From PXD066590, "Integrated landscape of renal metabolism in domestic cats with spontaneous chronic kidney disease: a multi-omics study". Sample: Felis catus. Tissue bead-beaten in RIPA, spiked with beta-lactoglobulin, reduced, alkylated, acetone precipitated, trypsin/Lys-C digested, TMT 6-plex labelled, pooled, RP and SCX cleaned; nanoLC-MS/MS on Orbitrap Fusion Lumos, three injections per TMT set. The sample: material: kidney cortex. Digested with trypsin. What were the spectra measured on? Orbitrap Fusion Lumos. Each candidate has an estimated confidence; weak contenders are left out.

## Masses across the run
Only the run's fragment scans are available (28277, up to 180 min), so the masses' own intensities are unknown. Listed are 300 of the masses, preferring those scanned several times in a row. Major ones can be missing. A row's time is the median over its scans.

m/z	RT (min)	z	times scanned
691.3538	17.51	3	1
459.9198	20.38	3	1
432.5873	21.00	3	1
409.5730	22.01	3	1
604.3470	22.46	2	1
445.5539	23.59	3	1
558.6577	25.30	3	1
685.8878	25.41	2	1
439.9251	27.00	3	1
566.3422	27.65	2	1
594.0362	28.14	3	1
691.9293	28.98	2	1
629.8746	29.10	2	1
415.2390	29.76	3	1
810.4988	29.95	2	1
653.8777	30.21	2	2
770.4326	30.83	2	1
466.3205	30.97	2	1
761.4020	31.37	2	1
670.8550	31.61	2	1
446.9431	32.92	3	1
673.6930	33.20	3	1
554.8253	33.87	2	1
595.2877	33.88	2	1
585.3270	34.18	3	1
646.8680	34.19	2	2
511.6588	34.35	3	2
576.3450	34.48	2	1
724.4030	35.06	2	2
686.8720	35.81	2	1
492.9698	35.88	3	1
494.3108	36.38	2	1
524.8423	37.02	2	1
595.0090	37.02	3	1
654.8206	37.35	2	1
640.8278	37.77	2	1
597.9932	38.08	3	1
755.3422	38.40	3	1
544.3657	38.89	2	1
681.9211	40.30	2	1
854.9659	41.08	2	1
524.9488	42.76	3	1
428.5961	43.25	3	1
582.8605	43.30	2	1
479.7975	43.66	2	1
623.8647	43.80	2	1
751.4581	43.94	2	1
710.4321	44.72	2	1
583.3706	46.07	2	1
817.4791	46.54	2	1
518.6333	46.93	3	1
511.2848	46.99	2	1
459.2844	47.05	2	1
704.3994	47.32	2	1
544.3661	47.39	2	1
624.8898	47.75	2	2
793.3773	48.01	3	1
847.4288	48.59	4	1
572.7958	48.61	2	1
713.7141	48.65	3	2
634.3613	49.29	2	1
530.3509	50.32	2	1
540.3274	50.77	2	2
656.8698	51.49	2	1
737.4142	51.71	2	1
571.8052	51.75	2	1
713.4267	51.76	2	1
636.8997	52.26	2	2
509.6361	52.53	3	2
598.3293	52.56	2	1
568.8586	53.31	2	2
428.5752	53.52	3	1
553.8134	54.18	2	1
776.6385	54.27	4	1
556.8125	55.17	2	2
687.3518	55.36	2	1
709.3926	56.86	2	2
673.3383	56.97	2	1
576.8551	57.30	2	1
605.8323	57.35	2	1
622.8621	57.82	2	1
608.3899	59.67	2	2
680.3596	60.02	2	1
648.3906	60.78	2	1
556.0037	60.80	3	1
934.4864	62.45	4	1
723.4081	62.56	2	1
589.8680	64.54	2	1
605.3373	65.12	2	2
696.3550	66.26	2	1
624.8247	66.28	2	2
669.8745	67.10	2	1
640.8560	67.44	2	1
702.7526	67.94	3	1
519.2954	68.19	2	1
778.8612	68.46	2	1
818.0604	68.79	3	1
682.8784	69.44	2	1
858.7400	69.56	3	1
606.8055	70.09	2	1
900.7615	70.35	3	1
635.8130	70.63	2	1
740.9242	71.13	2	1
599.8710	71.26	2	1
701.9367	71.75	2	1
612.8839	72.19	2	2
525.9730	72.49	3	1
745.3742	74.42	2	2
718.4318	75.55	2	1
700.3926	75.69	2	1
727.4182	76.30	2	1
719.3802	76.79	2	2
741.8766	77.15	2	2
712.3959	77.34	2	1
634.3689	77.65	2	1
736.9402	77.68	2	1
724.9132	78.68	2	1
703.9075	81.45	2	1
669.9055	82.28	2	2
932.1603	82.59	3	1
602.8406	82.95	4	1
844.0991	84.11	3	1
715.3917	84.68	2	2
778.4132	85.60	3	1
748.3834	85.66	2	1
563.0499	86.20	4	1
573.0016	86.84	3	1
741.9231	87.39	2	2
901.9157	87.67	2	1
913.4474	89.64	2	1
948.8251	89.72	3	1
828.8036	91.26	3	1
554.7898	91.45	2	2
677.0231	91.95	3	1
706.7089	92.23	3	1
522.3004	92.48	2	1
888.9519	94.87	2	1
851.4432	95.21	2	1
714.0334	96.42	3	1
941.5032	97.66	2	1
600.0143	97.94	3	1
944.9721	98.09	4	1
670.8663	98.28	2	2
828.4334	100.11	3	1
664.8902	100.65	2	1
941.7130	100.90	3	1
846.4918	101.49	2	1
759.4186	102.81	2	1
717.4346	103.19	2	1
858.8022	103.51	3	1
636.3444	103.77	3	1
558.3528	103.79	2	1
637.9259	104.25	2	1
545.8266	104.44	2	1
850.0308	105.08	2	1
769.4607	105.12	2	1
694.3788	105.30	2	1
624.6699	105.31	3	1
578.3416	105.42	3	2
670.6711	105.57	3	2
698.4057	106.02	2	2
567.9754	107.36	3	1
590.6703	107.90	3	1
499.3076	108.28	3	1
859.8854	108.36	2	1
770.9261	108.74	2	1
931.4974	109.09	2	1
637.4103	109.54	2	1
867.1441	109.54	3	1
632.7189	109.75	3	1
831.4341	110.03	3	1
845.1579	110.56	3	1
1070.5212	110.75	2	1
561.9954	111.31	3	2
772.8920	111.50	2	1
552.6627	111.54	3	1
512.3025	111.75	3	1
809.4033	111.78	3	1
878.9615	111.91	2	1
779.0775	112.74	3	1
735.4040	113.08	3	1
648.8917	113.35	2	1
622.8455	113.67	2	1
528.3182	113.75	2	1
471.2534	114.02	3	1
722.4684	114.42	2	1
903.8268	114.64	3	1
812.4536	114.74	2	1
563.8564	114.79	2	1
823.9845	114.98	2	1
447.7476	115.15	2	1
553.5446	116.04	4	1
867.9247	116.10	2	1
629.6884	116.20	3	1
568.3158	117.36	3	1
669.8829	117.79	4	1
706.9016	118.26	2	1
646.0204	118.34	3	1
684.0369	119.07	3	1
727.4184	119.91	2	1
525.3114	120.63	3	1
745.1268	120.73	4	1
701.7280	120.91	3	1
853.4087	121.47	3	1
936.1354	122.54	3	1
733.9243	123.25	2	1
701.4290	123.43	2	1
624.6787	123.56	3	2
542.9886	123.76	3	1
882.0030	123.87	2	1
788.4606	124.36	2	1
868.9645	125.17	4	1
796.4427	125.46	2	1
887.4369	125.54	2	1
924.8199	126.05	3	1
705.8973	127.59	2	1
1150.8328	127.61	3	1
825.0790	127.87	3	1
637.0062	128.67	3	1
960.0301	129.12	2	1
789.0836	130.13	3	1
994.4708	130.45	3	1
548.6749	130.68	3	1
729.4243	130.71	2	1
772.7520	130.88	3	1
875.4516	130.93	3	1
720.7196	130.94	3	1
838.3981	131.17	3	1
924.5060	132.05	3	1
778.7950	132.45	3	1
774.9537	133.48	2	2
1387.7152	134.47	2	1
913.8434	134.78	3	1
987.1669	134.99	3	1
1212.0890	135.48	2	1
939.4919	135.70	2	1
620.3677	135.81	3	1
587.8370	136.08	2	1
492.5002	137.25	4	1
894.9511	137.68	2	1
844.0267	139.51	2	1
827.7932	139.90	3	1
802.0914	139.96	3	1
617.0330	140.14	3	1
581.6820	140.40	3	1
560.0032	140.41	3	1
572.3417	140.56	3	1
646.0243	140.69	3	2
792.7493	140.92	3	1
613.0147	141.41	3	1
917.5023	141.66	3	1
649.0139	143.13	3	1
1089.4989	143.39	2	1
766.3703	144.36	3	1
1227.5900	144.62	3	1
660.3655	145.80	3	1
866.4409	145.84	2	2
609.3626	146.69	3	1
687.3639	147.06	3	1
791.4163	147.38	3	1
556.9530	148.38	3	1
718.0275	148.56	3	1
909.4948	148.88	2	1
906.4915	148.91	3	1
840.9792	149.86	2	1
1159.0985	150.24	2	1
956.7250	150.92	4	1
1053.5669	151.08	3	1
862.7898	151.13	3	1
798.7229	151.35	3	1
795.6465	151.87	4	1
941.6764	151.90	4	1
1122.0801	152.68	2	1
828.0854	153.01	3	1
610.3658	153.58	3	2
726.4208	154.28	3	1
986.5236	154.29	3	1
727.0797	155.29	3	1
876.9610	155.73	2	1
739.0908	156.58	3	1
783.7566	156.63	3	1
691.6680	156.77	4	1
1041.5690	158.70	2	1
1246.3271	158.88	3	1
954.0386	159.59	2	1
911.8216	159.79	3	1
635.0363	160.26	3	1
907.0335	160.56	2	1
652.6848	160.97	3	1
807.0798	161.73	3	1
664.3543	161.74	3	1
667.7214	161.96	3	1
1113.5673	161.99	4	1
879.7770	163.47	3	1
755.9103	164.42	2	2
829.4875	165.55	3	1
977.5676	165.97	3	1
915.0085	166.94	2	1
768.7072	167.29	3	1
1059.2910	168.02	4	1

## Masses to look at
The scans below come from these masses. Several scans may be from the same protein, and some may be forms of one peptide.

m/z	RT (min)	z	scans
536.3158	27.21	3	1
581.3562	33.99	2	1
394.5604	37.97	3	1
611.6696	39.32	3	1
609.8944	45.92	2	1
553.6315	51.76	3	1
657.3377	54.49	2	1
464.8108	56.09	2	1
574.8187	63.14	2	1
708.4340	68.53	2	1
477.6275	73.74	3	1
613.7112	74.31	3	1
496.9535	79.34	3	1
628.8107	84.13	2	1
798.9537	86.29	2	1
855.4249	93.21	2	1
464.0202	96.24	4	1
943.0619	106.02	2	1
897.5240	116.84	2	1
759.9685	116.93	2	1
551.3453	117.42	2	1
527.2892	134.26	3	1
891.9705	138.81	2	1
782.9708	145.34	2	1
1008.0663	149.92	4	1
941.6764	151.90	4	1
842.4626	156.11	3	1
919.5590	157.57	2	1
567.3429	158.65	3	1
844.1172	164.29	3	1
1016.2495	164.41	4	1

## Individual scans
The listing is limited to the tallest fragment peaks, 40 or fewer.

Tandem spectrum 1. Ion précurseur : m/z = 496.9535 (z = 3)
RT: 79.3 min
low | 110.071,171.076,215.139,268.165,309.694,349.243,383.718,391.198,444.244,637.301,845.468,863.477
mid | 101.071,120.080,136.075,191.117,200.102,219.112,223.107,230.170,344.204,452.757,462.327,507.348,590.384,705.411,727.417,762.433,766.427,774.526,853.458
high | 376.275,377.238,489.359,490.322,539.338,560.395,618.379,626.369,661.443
Marked peaks:
| m/z | ion |
|---|---|
| 376.275 | y1 +K(+229.16) |
| 539.338 | y2 +Y |
| 626.369 | y3 +S |
| 727.417 | y4 +T |
| 377.238 | b1 +(+229.16)-F |
| 490.322 | b2 +L |
| 618.379 | b3 +Q |
| 705.411 | b4 +S |
| 762.433 | b5 +G |
| 863.477 | b6 +T |
| 766.427 | y5-18 |
| 383.718 | y5-18^2 |
| 853.458 | y6-18 |
| 845.468 | b6-18 |
| 349.243 | a1 |
| 462.327 | a2 |
| 590.384 | a3 |
| 101.071 | imm. Q |
| 120.080 | imm. F |
| 136.075 | imm. Y |
| 230.170 | whole tag |
Matches:
* (+229.16)-FLQSGTSYK(+229.16) | 99%

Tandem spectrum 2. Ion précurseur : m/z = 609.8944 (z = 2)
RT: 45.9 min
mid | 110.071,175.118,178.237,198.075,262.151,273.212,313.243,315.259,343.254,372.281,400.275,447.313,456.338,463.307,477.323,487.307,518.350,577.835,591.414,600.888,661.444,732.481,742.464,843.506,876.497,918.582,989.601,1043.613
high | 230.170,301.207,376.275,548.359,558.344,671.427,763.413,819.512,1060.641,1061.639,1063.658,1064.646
Marked peaks:
| m/z | ion |
|---|---|
| 376.275 | y1 +K(+229.16) |
| 477.323 | y2 +T |
| 548.359 | y3 +A |
| 661.444 | y4 +I |
| 732.481 | y5 +A |
| 819.512 | y6 +S |
| 918.582 | y7 +V |
| 301.207 | b1 +(+229.16)-A |
| 400.275 | b2 +V |
| 487.307 | b3 +S |
| 558.344 | b4 +A |
| 671.427 | b5 +I |
| 742.464 | b6 +A |
| 843.506 | b7 +T |
| 273.212 | a1 |
| 372.281 | a2 |
| 600.888 | p-18^2 |
| 230.170 | whole tag |
Matches:
* (+229.16)-AVSAIATK(+229.16) | 99%

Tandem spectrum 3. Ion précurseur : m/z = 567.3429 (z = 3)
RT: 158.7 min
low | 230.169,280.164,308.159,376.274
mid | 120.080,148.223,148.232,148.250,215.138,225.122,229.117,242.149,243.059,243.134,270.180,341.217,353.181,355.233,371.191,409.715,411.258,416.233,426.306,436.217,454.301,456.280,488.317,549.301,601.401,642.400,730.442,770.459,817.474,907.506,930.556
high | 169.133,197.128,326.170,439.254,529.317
Marked peaks:
| m/z | ion |
|---|---|
| 488.317 | y4 |
| 601.401 | y5 +I |
| 730.442 | y6 +E |
| 817.474 | y7 +S |
| 930.556 | y8 +L |
| 416.233 | b2 +(+229.16)-DA |
| 529.317 | b3 +L |
| 642.400 | b4 +I |
| 770.459 | b5 +Q |
| 230.169 | whole tag |
Matches:
* (+229.16)-DALIQLSEIVLTR | 99%

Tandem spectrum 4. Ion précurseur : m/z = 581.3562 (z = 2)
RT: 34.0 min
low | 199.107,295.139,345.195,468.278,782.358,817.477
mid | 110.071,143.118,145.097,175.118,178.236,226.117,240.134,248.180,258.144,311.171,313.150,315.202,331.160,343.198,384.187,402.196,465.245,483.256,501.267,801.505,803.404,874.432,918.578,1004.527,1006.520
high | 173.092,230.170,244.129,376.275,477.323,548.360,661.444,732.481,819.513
Relative to scan 2, the neutral mass is about 57.08 Da lighter. Recurring here: that scan's y1, y2, y3, y4, y5, y6 and y7. Shifted by that mass: scan 2's b1 to 244.129 (b3 here), b2 to 343.198 (b4 here), b4 to 501.267 (b6 here).
Marked peaks:
| m/z | ion |
|---|---|
| 376.275 | y1 +K(+229.16) |
| 477.323 | y2 +T |
| 548.360 | y3 +A |
| 661.444 | y4 +I |
| 732.481 | y5 +A |
| 819.513 | y6 +S |
| 918.578 | y7 +V |
| 173.092 | b2 +TA |
| 244.129 | b3 +A |
| 343.198 | b4 +V |
| 501.267 | b6 +SA |
| 801.505 | y6-18 |
| 226.117 | b3-18 |
| 483.256 | b6-18 |
| 145.097 | a2 |
| 315.202 | a4 |
| 240.134 | AVS-18 internal |
| 258.144 | AVS internal |
| 230.170 | whole tag |
Matches:
* TAAVSAIATK(+229.16) | 99%

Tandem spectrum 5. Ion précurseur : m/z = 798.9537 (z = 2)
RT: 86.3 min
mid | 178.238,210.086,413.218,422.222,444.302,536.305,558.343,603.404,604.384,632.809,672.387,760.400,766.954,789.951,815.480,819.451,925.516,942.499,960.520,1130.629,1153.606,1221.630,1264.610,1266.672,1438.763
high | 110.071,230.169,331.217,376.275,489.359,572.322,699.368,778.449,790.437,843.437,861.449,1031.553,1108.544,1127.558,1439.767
Marked peaks:
| m/z | ion |
|---|---|
| 376.275 | y1 +K(+229.16) |
| 489.359 | y2 +I |
| 604.384 | y3 +D |
| 778.449 | y5 +SS |
| 925.516 | y6 +F |
| 1153.606 | y8 +NN |
| 331.217 | b1 +(+229.16)-T |
| 444.302 | b2 +I |
| 558.343 | b3 +N |
| 672.387 | b4 +N |
| 819.451 | b5 +F |
| 1108.544 | b8 +SSD |
| 1221.630 | b9 +I |
| 789.951 | p-18^2 |
| 790.437 | p-17^2 |
| 230.169 | whole tag |
Matches:
* (+229.16)-TINNFSSDIK(+229.16) | 99%
Likely also present: (+229.16)-NLDSTTVAVHGEEIYC(+57.02)K(+229.16) [z=3] - y2 536.305, b3 572.322, y3 699.368, b5 760.400, b6 861.449, b7 960.520, b8 1031.553, y7 1127.558, b9 1130.629, y8 1264.610

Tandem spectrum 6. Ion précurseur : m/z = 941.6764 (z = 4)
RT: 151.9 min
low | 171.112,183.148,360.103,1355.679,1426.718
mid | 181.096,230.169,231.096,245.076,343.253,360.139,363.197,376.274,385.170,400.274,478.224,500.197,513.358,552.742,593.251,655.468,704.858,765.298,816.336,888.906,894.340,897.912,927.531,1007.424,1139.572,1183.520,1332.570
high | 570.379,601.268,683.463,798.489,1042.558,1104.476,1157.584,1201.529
Marked peaks: no assignments
Matches: unidentified

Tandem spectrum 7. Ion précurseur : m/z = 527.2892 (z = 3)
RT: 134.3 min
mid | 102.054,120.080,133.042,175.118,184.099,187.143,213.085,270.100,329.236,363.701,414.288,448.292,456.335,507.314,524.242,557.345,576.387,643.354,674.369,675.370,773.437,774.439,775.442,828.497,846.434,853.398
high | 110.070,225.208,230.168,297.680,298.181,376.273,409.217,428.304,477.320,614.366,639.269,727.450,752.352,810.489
Marked peaks:
| m/z | ion |
|---|---|
| 175.118 | y1 +R |
| 409.217 | y3 +FS |
| 524.242 | y4 +D |
| 639.269 | y5 +N(+0.98) |
| 752.352 | y6 +I |
| 853.398 | y7 +T |
| 329.236 | b1 +(+229.16)-V |
| 428.304 | b2 +V |
| 557.345 | b3 +E |
| 614.366 | b4 +G |
| 727.450 | b5 +L |
| 828.497 | b6 +T |
| 810.489 | b6-18 |
| 102.054 | imm. E |
| 120.080 | imm. F |
| 230.168 | whole tag |
Matches:
* (+229.16)-VVEGLTIN(+0.98)DFSR | 99%

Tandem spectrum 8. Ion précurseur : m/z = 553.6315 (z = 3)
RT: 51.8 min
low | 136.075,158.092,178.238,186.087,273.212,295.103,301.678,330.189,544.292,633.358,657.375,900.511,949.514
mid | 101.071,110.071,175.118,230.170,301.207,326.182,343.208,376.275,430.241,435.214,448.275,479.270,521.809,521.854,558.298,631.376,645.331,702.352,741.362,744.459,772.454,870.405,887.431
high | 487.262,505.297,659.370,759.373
Marked peaks:
| m/z | ion |
|---|---|
| 175.118 | y1 +R |
| 343.208 | y3 +PA |
| 430.241 | y4 +S |
| 487.262 | y5 +G |
| 558.298 | y6 +A |
| 645.331 | y7 +S |
| 702.352 | y8 +G |
| 759.373 | y9 +G |
| 887.431 | y10 +Q |
| 301.207 | b1 +(+229.16)-A |
| 448.275 | b2 +F |
| 505.297 | b3 +G |
| 659.370 | b5 +PG |
| 772.454 | b6 +L |
| 900.511 | b7 +Q |
| 158.092 | y1-17 |
| 326.182 | y3-17 |
| 741.362 | y9-18 |
| 870.405 | y10-17 |
| 435.214 | y10-18^2 |
| 273.212 | a1 |
| 631.376 | a5 |
| 744.459 | a6 |
| 186.087 | QG internal |
| 101.071 | imm. Q |
| 230.170 | whole tag |
Matches:
* (+229.16)-AFGPGLQGGSAGSPAR | 99%

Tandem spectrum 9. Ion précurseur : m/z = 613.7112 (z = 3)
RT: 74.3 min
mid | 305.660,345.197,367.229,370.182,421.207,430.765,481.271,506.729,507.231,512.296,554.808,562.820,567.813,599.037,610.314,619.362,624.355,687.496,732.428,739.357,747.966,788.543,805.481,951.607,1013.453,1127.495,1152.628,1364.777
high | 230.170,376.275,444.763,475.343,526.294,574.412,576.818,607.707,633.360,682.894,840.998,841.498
Marked peaks:
| m/z | ion |
|---|---|
| 376.275 | y1 +K(+229.16) |
| 475.343 | y2 +V |
| 574.412 | y3 +V |
| 687.496 | y4 +L |
| 788.543 | y5 +T |
| 951.607 | y6 +Y |
| 747.966 | y9^2 +K(+229.16)GE |
| 345.197 | b1 +(+229.16)-D |
| 444.763 | b4^2 +K(+229.16)GE |
| 526.294 | b5^2 +Y |
| 1152.628 | b6 +T |
| 576.818 | b6^2 |
| 633.360 | b7^2 +L |
| 1364.777 | b8 +V |
| 682.894 | b8^2 |
| 732.428 | b9^2 +V |
| 567.813 | b6-18^2 |
| 624.355 | b7-18^2 |
| 607.707 | p-18^3 |
| 230.170 | whole tag |
Matches:
* (+229.16)-DK(+229.16)GEYTLVVK(+229.16) | 99%

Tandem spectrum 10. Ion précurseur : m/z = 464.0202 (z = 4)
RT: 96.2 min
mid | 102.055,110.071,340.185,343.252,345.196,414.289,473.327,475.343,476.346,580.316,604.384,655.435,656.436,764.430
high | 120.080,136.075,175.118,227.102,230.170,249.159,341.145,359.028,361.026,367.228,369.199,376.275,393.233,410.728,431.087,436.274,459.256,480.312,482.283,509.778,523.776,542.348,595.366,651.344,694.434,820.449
Marked peaks:
| m/z | ion |
|---|---|
| 175.118 | y1 +R |
| 369.199 | y3 +GH |
| 482.283 | y4 +L |
| 595.366 | y5 +L |
| 694.434 | y6 +V |
| 367.228 | b1 +(+229.16)-H |
| 480.312 | b2 +L |
| 820.449 | b6 |
| 410.728 | b6^2 |
| 459.256 | b7^2 +P |
| 523.776 | b8^2 +E |
| 580.316 | b9^2 +L |
| 227.102 | PE internal |
| 340.185 | PEL internal |
| 341.145 | PGAD internal |
| 102.055 | imm. E |
| 110.071 | imm. H |
| 230.170 | whole tag |
Matches:
* (+229.16)-HLPGADPELVLLGHR | 99%

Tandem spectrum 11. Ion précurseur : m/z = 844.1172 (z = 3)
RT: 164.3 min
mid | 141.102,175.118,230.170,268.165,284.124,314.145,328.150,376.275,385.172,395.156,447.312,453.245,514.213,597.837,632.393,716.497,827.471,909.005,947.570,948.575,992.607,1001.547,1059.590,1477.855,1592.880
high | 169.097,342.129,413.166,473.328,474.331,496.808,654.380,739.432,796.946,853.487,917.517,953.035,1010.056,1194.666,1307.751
Marked peaks:
| m/z | ion |
|---|---|
| 175.118 | y1 +R |
| 716.497 | y4 +ALK(+229.16) |
| 992.607 | y6 +FE |
| 496.808 | y6^2 |
| 1194.666 | y8 +SD |
| 597.837 | y8^2 |
| 1307.751 | y9 +I |
| 654.380 | y9^2 |
| 1477.855 | y11 +GI |
| 739.432 | y11^2 |
| 1592.880 | y12 +D |
| 796.946 | y12^2 |
| 853.487 | y13^2 +L |
| 917.517 | y14^2 +Q |
| 953.035 | y15^2 +A |
| 1010.056 | y16^2 +N |
| 1059.590 | y17^2 +V |
| 342.129 | b3 +(+42.01)-SDP |
| 413.166 | b4 +A |
| 909.005 | y14-17^2 |
| 1001.547 | y16-17^2 |
| 395.156 | b4-18 |
| 385.172 | a4 |
| 141.102 | PA-28 internal |
| 169.097 | PA internal |
| 268.165 | PAV internal |
| 284.124 | DPA internal |
| 314.145 | NAQ internal |
| 453.245 | PAVNA internal |
| 230.170 | whole tag |
Matches:
* (+42.01)-SDPAVNAQLDGIISDFEALK(+229.16)R | 99%

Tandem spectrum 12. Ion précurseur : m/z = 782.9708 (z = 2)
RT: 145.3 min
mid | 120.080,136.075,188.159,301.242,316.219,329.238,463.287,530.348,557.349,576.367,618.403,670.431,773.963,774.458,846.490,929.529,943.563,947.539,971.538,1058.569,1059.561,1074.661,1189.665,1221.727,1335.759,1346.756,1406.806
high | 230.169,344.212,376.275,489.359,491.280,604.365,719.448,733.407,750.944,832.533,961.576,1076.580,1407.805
Marked peaks:
| m/z | ion |
|---|---|
| 376.275 | y1 +K(+229.16) |
| 489.359 | y2 +L |
| 618.403 | y3 +E |
| 719.448 | y4 +T |
| 832.533 | y5 +L |
| 961.576 | y6 +E |
| 1074.661 | y7 +L |
| 1221.727 | y8 +F |
| 344.212 | b1 +(+229.16)-N |
| 491.280 | b2 +F |
| 604.365 | b3 +L |
| 733.407 | b4 +E |
| 846.490 | b5 +L |
| 947.539 | b6 +T |
| 1076.580 | b7 +E |
| 1189.665 | b8 +L |
| 943.563 | y6-18 |
| 929.529 | b6-18 |
| 1058.569 | b7-18 |
| 1059.561 | b7-17 |
| 316.219 | a1 |
| 463.287 | a2 |
| 576.367 | a3 |
| 773.963 | p-18^2 |
| 774.458 | p-17^2 |
| 120.080 | imm. F |
| 230.169 | whole tag |
Matches:
* (+229.16)-NFLELTELK(+229.16) | 99%

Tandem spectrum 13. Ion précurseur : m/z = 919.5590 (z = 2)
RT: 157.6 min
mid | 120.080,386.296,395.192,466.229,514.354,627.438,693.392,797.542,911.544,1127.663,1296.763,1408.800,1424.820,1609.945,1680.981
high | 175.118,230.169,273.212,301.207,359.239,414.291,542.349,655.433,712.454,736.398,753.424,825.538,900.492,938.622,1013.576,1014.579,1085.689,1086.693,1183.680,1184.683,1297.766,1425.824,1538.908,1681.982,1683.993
Marked peaks:
| m/z | ion |
|---|---|
| 175.118 | y1 +R |
| 359.239 | y3 +AL |
| 753.424 | y7 |
| 900.492 | y8 +F |
| 1013.576 | y9 +L |
| 1183.680 | y11 +GL |
| 1296.763 | y12 +L |
| 1424.820 | y13 +Q |
| 301.207 | b1 +(+229.16)-A |
| 414.291 | b2 +L |
| 542.349 | b3 +Q |
| 655.433 | b4 +L |
| 712.454 | b5 +G |
| 825.538 | b6 +L |
| 938.622 | b7 +L |
| 1085.689 | b8 +F |
| 736.398 | y7-17 |
| 273.212 | a1 |
| 386.296 | a2 |
| 514.354 | a3 |
| 627.438 | a4 |
| 797.542 | a6 |
| 395.192 | PPAE internal |
| 466.229 | PPAEA internal |
| 120.080 | imm. F |
| 230.169 | whole tag |
| 1014.579 | y9 M+1 |
Matches:
* (+229.16)-ALQLGLLFPPAEALR | 99%

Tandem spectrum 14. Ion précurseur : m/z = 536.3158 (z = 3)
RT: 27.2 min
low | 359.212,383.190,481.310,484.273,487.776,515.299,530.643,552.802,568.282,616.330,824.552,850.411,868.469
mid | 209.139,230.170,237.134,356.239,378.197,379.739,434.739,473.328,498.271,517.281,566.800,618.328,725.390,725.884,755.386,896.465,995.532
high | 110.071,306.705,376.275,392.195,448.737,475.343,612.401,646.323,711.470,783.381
Marked peaks:
| m/z | ion |
|---|---|
| 376.275 | y1 +K(+229.16) |
| 475.343 | y2 +V |
| 612.401 | y3 +H |
| 306.705 | y3^2 |
| 711.470 | y4 +V |
| 356.239 | y4^2 |
| 824.552 | y5 +L |
| 481.310 | y6^2 +H |
| 359.212 | b1 +(+229.16)-E |
| 517.281 | b3 +TG |
| 646.323 | b4 +E |
| 783.381 | b5 +H |
| 392.195 | b5^2 |
| 896.465 | b6 +L |
| 448.737 | b6^2 |
| 995.532 | b7 +V |
| 498.271 | b7^2 |
| 566.800 | b8^2 +H |
| 616.330 | b9^2 +V |
| 383.190 | b5-18^2 |
| 618.328 | a4 |
| 755.386 | a5 |
| 868.469 | a6 |
| 530.643 | p-17^3 |
| 209.139 | VH-28 internal |
| 237.134 | VH internal |
| 110.071 | imm. H |
| 230.170 | whole tag |
Matches:
* (+229.16)-ETGEHLVHVK(+229.16) | 99%

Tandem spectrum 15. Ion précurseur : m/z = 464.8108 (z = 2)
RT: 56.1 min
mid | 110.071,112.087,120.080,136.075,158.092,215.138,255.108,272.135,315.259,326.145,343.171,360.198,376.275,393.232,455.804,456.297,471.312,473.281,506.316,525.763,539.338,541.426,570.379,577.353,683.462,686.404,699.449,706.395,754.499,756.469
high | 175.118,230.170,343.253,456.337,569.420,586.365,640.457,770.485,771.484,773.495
Marked peaks:
| m/z | ion |
|---|---|
| 175.118 | y1 +R |
| 360.198 | y4 +AGG |
| 473.281 | y5 +L |
| 586.365 | y6 +L |
| 343.253 | b1 +(+229.16)-L |
| 456.337 | b2 +L |
| 569.420 | b3 +L |
| 640.457 | b4 +A |
| 754.499 | b6 +GG |
| 158.092 | y1-17 |
| 272.135 | y3-17 |
| 343.171 | y4-17 |
| 315.259 | a1 |
| 541.426 | a3 |
| 455.804 | p-18^2 |
| 456.297 | p-17^2 |
| 112.087 | imm. R-17 |
| 230.170 | whole tag |
Matches:
* (+229.16)-LLLAGGR | 95%

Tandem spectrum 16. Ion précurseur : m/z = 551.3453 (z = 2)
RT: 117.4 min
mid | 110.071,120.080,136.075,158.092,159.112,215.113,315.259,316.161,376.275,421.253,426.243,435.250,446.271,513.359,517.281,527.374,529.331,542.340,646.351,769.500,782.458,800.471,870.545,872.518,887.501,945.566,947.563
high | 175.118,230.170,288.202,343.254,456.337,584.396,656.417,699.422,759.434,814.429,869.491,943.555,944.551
Marked peaks:
| m/z | ion |
|---|---|
| 175.118 | y1 +R |
| 446.271 | y4 +LTG |
| 646.351 | y6 +AE |
| 759.434 | y7 +L |
| 343.254 | b1 +(+229.16)-I |
| 456.337 | b2 +L |
| 527.374 | b3 +A |
| 656.417 | b4 +E |
| 769.500 | b5 +L |
| 870.545 | b6 +T |
| 158.092 | y1-17 |
| 215.113 | y2-17 |
| 316.161 | y3-17 |
| 315.259 | a1 |
| 542.340 | p-18^2 |
| 230.170 | whole tag |
Matches:
* (+229.16)-ILAELTGR | 99%

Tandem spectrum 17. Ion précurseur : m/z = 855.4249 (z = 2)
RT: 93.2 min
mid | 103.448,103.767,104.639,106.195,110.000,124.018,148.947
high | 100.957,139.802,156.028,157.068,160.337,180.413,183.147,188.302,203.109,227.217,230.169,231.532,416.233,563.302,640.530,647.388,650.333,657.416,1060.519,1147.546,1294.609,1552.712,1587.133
Marked peaks:
| m/z | ion |
|---|---|
| 1060.519 | y10 |
| 1147.546 | y11 +S |
| 416.233 | b2 +(+229.16)-AD |
| 563.302 | b3 +F |
| 650.333 | b4 +S |
| 1294.609 | b10 |
| 230.169 | whole tag |
Matches:
* (+229.16)-ADFSPFGNTQGPSR | 90%

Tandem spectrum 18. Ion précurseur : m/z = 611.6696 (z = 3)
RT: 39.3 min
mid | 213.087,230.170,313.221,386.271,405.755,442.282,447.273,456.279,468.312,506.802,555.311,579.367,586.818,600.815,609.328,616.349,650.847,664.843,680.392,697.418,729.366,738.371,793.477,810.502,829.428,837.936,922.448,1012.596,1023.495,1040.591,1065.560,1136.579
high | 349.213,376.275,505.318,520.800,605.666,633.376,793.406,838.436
Marked peaks:
| m/z | ion |
|---|---|
| 376.275 | y1 +K(+229.16) |
| 505.318 | y2 +E |
| 633.376 | y3 +Q |
| 793.406 | y4 +C(+57.02) |
| 922.448 | y5 +E |
| 1023.495 | y6 +T |
| 1136.579 | y7 +I |
| 386.271 | b1 +(+229.16)-R |
| 697.418 | b4 +VPD |
| 349.213 | b4^2 |
| 810.502 | b5 +I |
| 405.755 | b5^2 |
| 456.279 | b6^2 +T |
| 1040.591 | b7 +E |
| 520.800 | b7^2 |
| 600.815 | b8^2 +C(+57.02) |
| 664.843 | b9^2 +Q |
| 729.366 | b10^2 +E |
| 616.349 | y3-17 |
| 468.312 | b2-17 |
| 680.392 | b4-17 |
| 793.477 | b5-17 |
| 447.273 | b6-18^2 |
| 1012.596 | a7 |
| 605.666 | p-18^3 |
| 213.087 | PD internal |
| 230.170 | whole tag |
Matches:
* (+229.16)-RVPDITEC(+57.02)QEK(+229.16) | 99%

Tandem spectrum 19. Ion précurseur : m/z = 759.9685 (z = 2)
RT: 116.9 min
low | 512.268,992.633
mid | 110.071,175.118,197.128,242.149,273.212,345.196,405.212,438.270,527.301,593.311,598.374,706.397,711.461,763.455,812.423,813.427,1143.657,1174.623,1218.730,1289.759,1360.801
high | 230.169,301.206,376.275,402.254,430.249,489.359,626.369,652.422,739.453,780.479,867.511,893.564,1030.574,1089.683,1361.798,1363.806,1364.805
Marked peaks:
| m/z | ion |
|---|---|
| 376.275 | y1 +K(+229.16) |
| 489.359 | y2 +L |
| 652.422 | y3 +Y |
| 780.479 | y4 +Q |
| 893.564 | y5 +I |
| 992.633 | y6 +V |
| 1089.683 | y7 +P |
| 1218.730 | y8 +E |
| 301.206 | b1 +(+229.16)-A |
| 430.249 | b2 +E |
| 527.301 | b3 +P |
| 626.369 | b4 +V |
| 739.453 | b5 +I |
| 867.511 | b6 +Q |
| 1030.574 | b7 +Y |
| 1143.657 | b8 +L |
| 763.455 | y4-17 |
| 273.212 | a1 |
| 402.254 | a2 |
| 598.374 | a4 |
| 711.461 | a5 |
| 197.128 | PV internal |
| 242.149 | IQ internal |
| 405.212 | IQY internal |
| 438.270 | PVIQ internal |
| 230.169 | whole tag |
Matches:
* (+229.16)-AEPVIQYLK(+229.16) | 99%

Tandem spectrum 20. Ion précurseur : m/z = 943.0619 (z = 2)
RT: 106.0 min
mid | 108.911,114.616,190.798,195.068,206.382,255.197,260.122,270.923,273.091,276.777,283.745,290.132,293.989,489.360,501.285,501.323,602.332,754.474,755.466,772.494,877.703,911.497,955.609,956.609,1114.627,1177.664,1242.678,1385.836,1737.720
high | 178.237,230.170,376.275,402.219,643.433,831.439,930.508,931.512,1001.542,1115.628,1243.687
Marked peaks:
| m/z | ion |
|---|---|
| 376.275 | y1 +K(+229.16) |
| 489.360 | y2 +L |
| 643.433 | y4 +PG |
| 955.609 | y7 +ALQ |
| 402.219 | b2 +(+229.16)-GD |
| 501.285 | b3 +V |
| 602.332 | b4 +T |
| 831.439 | b6 +TQ |
| 930.508 | b7 +V |
| 1001.542 | b8 +A |
| 1114.627 | b9 +L |
| 1242.678 | b10 +Q |
| 230.170 | whole tag |
| 931.512 | b7 M+1 |
| 956.609 | y7 M+1 |
Matches:
* (+229.16)-GDVTTQVALQPGLK(+229.16) | 99%

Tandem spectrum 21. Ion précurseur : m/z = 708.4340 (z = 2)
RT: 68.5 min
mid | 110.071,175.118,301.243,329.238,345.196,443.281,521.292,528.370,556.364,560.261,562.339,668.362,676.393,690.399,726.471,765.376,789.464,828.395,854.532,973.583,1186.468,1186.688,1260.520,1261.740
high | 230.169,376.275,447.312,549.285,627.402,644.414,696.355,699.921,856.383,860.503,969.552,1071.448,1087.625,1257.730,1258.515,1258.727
Marked peaks:
| m/z | ion |
|---|---|
| 376.275 | y1 +K(+229.16) |
| 447.312 | y2 +A |
| 860.503 | y6 |
| 973.583 | y7 +L |
| 443.281 | b2 +(+229.16)-NV |
| 556.364 | b3 +L |
| 969.552 | b7 |
| 528.370 | a3 |
| 699.921 | p-17^2 |
| 230.169 | whole tag |
Matches:
* (+229.16)-NVLIDANAK(+229.16) | 40%
* (+229.16)-VNLIDANAK(+229.16) | 5%
The peaks leave doubt about the order of one residue pair.

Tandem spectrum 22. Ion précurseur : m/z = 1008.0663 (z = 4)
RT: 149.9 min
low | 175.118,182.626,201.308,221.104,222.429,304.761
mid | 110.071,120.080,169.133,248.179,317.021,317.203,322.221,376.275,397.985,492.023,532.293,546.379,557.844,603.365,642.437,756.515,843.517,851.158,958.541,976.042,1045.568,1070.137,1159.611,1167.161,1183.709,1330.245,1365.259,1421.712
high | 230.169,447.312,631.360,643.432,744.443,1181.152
Marked peaks:
| m/z | ion |
|---|---|
| 376.275 | y1 +K(+229.16) |
| 447.312 | y2 +A |
| 546.379 | y3 +V |
| 643.432 | y4 +P |
| 322.221 | y4^2 |
| 756.515 | y5 +L |
| 1070.137 | y16^2 |
| 1183.709 | y19^2 +GGL |
| 317.203 | b1 +(+229.16)-S |
| 532.293 | b3 +TN |
| 631.360 | b4 +V |
| 744.443 | b5 +I |
| 843.517 | b6 +V |
| 958.541 | b7 +D |
| 1045.568 | b8 +S |
| 1159.611 | b10 +GG |
| 1421.712 | b12 +FD |
| 1181.152 | b19^2 |
| 1365.259 | b23^2 |
| 603.365 | a4 |
| 120.080 | imm. F |
| 230.169 | whole tag |
Matches:
* (+229.16)-STNVIVDSGGFDELGGLLK(+229.16)PTVASQNQSLPVAK(+229.16) | 99%

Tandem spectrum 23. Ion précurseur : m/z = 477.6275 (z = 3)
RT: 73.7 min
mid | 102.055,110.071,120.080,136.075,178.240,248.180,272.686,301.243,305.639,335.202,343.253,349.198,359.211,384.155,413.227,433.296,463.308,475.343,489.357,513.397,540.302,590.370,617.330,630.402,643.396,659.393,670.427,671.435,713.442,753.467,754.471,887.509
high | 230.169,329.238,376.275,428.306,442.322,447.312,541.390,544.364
Marked peaks:
| m/z | ion |
|---|---|
| 376.275 | y1 +K(+229.16) |
| 447.312 | y2 +A |
| 544.364 | y3 +P |
| 272.686 | y3^2 |
| 659.393 | y4 +D |
| 329.238 | b1 +(+229.16)-V |
| 442.322 | b2 +L |
| 541.390 | b3 +V |
| 670.427 | b4 +E |
| 753.467 | b5-18 |
| 301.243 | a1 |
| 513.397 | a3 |
| 102.055 | imm. E |
| 230.169 | whole tag |
| 671.435 | b4 M+1 |
| 754.471 | b5-18 M+1 |
Matches:
* (+229.16)-VLVETDPAK(+229.16) with an M+1 precursor | 99%

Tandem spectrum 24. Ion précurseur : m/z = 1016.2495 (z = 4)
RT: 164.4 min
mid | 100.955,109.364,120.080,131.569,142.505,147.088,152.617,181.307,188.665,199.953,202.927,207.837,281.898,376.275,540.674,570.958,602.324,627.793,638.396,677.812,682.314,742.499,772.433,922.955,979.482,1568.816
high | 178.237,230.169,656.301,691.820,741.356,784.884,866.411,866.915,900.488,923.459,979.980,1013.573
Marked peaks:
| m/z | ion |
|---|---|
| 602.324 | y5 |
| 772.433 | y7 +AV |
| 900.488 | y8 +Q |
| 1013.573 | y9 +I |
| 627.793 | b9^2 |
| 656.301 | b10^2 +G |
| 691.820 | b11^2 +A |
| 741.356 | b12^2 +V |
| 230.169 | whole tag |
Matches:
* (+229.16)-QAEEDSHLDGAVPIPAASGN(+0.98)GADDLQQMIQAVVDNVR with an M+1 precursor | 55%

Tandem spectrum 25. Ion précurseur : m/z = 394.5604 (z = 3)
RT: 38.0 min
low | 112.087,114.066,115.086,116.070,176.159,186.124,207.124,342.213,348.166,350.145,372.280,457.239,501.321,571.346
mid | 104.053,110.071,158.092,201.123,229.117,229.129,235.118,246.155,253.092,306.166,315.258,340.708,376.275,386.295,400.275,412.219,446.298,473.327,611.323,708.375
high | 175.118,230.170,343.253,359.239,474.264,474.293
Marked peaks:
| m/z | ion |
|---|---|
| 175.118 | y1 +R |
| 246.155 | y2 +A |
| 359.239 | y3 +L |
| 474.264 | y4 +D |
| 611.323 | y5 +H |
| 306.166 | y5^2 |
| 708.375 | y6 +P |
| 343.253 | b1 +(+229.16)-L |
| 474.293 | b2 +M |
| 571.346 | b3 +P |
| 412.219 | b5^2 +HD |
| 158.092 | y1-17 |
| 229.129 | y2-17 |
| 342.213 | y3-17 |
| 457.239 | y4-17 |
| 315.258 | a1 |
| 446.298 | a2 |
| 201.123 | DL-28 internal |
| 207.124 | PH-28 internal |
| 229.117 | DL internal |
| 235.118 | PH internal |
| 253.092 | HD internal |
| 350.145 | PHD internal |
| 104.053 | imm. M |
| 110.071 | imm. H |
| 112.087 | imm. R-17 |
| 230.170 | whole tag |
Matches:
* (+229.16)-LMPHDLAR | 99%

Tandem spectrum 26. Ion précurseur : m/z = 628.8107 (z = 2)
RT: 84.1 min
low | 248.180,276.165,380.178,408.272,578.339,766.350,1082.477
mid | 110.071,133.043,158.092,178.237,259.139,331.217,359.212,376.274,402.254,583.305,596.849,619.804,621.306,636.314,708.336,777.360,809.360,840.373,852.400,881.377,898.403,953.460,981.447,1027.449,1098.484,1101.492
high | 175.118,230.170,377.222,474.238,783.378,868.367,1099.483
Marked peaks:
| m/z | ion |
|---|---|
| 175.118 | y1 +R |
| 276.165 | y2 +T |
| 636.314 | y5 +SC(+57.02)L |
| 783.378 | y6 +F |
| 898.403 | y7 +N(+0.98) |
| 359.212 | b1 +(+229.16)-E |
| 474.238 | b2 +N(+0.98) |
| 621.306 | b3 +F |
| 708.336 | b4 +S |
| 868.367 | b5 +C(+57.02) |
| 981.447 | b6 +L |
| 158.092 | y1-17 |
| 259.139 | y2-17 |
| 766.350 | y6-17 |
| 881.377 | y7-17 |
| 331.217 | a1 |
| 840.373 | a5 |
| 953.460 | a6 |
| 619.804 | p-18^2 |
| 133.043 | imm. C(cam) |
| 230.170 | whole tag |
Matches:
* (+229.16)-EN(+0.98)FSC(+57.02)LTR | 99%

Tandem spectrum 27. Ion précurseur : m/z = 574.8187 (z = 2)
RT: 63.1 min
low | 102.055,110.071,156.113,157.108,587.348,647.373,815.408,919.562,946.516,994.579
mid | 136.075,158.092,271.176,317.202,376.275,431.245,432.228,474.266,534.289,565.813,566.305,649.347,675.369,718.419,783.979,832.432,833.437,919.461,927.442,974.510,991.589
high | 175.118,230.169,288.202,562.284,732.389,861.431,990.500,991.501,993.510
Marked peaks: no assignments
Matches: no reliable match

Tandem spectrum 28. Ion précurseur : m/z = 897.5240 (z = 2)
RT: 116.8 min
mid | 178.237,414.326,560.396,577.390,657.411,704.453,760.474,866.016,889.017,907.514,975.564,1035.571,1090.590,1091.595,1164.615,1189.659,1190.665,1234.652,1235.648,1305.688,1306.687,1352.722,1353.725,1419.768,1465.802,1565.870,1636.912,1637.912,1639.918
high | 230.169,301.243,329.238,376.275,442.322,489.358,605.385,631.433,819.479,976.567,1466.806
Marked peaks:
| m/z | ion |
|---|---|
| 376.275 | y1 +K(+229.16) |
| 489.358 | y2 +L |
| 560.396 | y3 +A |
| 631.433 | y4 +A |
| 760.474 | y5 +E |
| 975.564 | y7 +SQ |
| 1090.590 | y8 +D |
| 1189.659 | y9 +V |
| 1352.722 | y10 +Y |
| 1465.802 | y11 +L |
| 329.238 | b1 +(+229.16)-V |
| 442.322 | b2 +L |
| 605.385 | b3 +Y |
| 704.453 | b4 +V |
| 819.479 | b5 +D |
| 1234.652 | b9 |
| 1305.688 | b10 +A |
| 301.243 | a1 |
| 414.326 | a2 |
| 577.390 | a3 |
| 889.017 | p-17^2 |
| 230.169 | whole tag |
| 976.567 | y7 M+1 |
| 1190.665 | y9 M+1 |
Matches:
* (+229.16)-VLYVDSQEAALK(+229.16) | 99%

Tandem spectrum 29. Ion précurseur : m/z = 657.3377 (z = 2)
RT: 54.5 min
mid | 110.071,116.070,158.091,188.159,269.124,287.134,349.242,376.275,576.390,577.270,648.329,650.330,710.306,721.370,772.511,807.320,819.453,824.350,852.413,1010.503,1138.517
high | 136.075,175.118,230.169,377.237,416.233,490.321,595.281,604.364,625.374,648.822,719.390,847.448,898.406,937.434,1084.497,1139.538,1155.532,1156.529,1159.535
Marked peaks:
| m/z | ion |
|---|---|
| 175.118 | y1 +R |
| 595.281 | y4 +QYE |
| 710.306 | y5 +D |
| 824.350 | y6 +N |
| 937.434 | y7 +I |
| 377.237 | b1 +(+229.16)-F |
| 490.321 | b2 +I |
| 604.364 | b3 +N |
| 719.390 | b4 +D |
| 847.448 | b5 +Q |
| 1010.503 | b6 +Y |
| 158.091 | y1-17 |
| 287.134 | y2-17 |
| 577.270 | y4-18 |
| 807.320 | y6-17 |
| 349.242 | a1 |
| 819.453 | a5 |
| 648.329 | p-18^2 |
| 648.822 | p-17^2 |
| 136.075 | imm. Y |
| 230.169 | whole tag |
Matches:
* (+229.16)-FINDQYER | 99%

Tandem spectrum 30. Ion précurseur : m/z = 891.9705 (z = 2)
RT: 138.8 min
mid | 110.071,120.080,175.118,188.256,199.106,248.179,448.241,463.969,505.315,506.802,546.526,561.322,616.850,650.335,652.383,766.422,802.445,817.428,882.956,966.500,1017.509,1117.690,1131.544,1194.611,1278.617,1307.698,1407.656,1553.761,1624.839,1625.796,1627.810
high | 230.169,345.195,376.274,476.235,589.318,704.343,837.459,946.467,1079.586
Marked peaks:
| m/z | ion |
|---|---|
| 376.274 | y1 +K(+229.16) |
| 505.315 | y2 +E |
| 652.383 | y3 +F |
| 766.422 | y4 +N |
| 837.459 | y5 +A |
| 966.500 | y6 +E |
| 1079.586 | y7 +L |
| 1194.611 | y8 +D |
| 1307.698 | y9 +I |
| 345.195 | b1 +(+229.16)-D |
| 476.235 | b2 +M |
| 589.318 | b3 +I |
| 704.343 | b4 +D |
| 817.428 | b5 +L |
| 946.467 | b6 +E |
| 1017.509 | b7 +A |
| 1131.544 | b8 +N |
| 1278.617 | b9 +F |
| 1407.656 | b10 +E |
| 448.241 | a2 |
| 561.322 | a3 |
| 882.956 | p-18^2 |
| 120.080 | imm. F |
| 230.169 | whole tag |
Matches:
* (+229.16)-DMIDLEANFEK(+229.16) | 99%

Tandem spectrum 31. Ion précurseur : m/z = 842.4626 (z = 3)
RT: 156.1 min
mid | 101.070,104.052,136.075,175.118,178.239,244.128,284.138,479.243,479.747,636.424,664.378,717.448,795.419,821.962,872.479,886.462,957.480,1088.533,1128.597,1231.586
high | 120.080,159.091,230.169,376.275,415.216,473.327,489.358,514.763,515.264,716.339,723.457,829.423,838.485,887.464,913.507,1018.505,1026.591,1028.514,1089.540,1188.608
Marked peaks:
| m/z | ion |
|---|---|
| 175.118 | y1 +R |
| 913.507 | y8 |
| 1026.591 | y9 +L |
| 664.378 | y12^2 +TSL |
| 716.339 | b4 |
| 829.423 | b5 +I |
| 957.480 | b6 +Q |
| 1028.514 | b7 +A |
| 415.216 | LTEA internal |
| 101.070 | imm. Q |
| 230.169 | whole tag |
Matches:
* (+229.16)-QDQDIQAVATSLLPLTEANLR | 90%

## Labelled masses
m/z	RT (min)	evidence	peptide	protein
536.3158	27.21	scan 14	(+229.16)-ETGEHLVHVK(+229.16)	FLNA
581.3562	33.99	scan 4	TAAVSAIATK(+229.16)	CRYM
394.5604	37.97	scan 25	(+229.16)-LMPHDLAR	HADHB
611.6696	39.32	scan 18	(+229.16)-RVPDITEC(+57.02)QEK(+229.16)	NDUFB10
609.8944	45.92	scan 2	(+229.16)-AVSAIATK(+229.16)	CRYM
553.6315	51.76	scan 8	(+229.16)-AFGPGLQGGSAGSPAR	FLNA
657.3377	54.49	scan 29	(+229.16)-FINDQYER	SEPTIN9
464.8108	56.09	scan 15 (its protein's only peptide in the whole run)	(+229.16)-LLLAGGR	ACTRT2 (rests on one peptide)
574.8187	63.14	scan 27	unknown	-
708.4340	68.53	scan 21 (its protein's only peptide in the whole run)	(+229.16)-NVLIDANAK(+229.16) (only a guess)	HERC2, if the peptide is right (rests on one peptide)
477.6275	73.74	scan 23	(+229.16)-VLVETDPAK(+229.16) with an M+1 precursor	ECI1
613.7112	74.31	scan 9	(+229.16)-DK(+229.16)GEYTLVVK(+229.16)	FLNA
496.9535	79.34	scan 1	(+229.16)-FLQSGTSYK(+229.16)	HADHB
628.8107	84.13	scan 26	(+229.16)-EN(+0.98)FSC(+57.02)LTR	MDH1
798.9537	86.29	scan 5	(+229.16)-TINNFSSDIK(+229.16)	PLS1
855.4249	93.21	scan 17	(+229.16)-ADFSPFGNTQGPSR	RAB3GAP2
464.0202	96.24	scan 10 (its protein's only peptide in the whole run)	(+229.16)-HLPGADPELVLLGHR	SELENOM (rests on one peptide)
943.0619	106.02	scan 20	(+229.16)-GDVTTQVALQPGLK(+229.16)	SOD2
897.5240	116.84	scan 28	(+229.16)-VLYVDSQEAALK(+229.16)	CRYM
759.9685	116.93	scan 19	(+229.16)-AEPVIQYLK(+229.16)	AFM
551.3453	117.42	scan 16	(+229.16)-ILAELTGR	PDHA1
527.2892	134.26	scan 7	(+229.16)-VVEGLTIN(+0.98)DFSR	MDH1
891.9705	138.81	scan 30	(+229.16)-DMIDLEANFEK(+229.16)	ATP6V0A1
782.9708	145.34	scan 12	(+229.16)-NFLELTELK(+229.16)	ATP6V0A1
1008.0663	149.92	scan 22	(+229.16)-STNVIVDSGGFDELGGLLK(+229.16)PTVASQNQSLPVAK(+229.16)	PICALM
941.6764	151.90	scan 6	unknown	-
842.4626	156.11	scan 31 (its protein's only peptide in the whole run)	(+229.16)-QDQDIQAVATSLLPLTEANLR	SHFL (rests on one peptide)
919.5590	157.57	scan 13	(+229.16)-ALQLGLLFPPAEALR	ECI1
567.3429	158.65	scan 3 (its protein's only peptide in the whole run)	(+229.16)-DALIQLSEIVLTR	PDSS1 (rests on one peptide)
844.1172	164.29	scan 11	(+42.01)-SDPAVNAQLDGIISDFEALK(+229.16)R	SEPTIN9
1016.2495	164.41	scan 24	(+229.16)-QAEEDSHLDGAVPIPAASGN(+0.98)GADDLQQMIQAVVDNVR with an M+1 precursor (uncertain)	OTUD1, if the peptide is right

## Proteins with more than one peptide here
- Scans 1 and 25: 2 peptides of Trifunctional enzyme subunit beta, mitochondrial (HADHB, A0ABI7XL76). These scans cover residues 99-107 and 109-116 of its 509 residues.
- Scans 2, 4 and 28: 3 peptides of Ketimine reductase mu-crystallin (CRYM, A0ABI7YTM2). These scans cover residues 120-129 and 245-256 of its 314 residues.
- Scans 7 and 26: 2 peptides of Malate dehydrogenase, cytoplasmic (MDH1, Q7YRU4). These scans cover residues 150-157 and 299-310 of its 334 residues.
- Scans 8, 9 and 14: 3 peptides of Calponin-homology (CH) domain-containing protein (FLNA, A0ABI7VSR4). These scans cover residues 1072-1087, 2015-2024 and 2622-2631 of its 2647 residues.
- Scans 11 and 29: 2 peptides of Septin-type G domain-containing protein (SEPTIN9, A0ABI8A2E8). These scans cover residues 2-22 and 374-381 of its 576 residues.
- Scans 12 and 30: 2 peptides of V-type proton ATPase subunit a (ATP6V0A1, A0ABI7X4V1). These scans cover residues 93-103 and 121-129 of its 907 residues.
- Scans 13 and 23: 2 peptides of Enoyl-CoA delta isomerase 1 (ECI1, A0ABI7WFY7). These scans cover residues 177-185 and 335-349 of its 432 residues.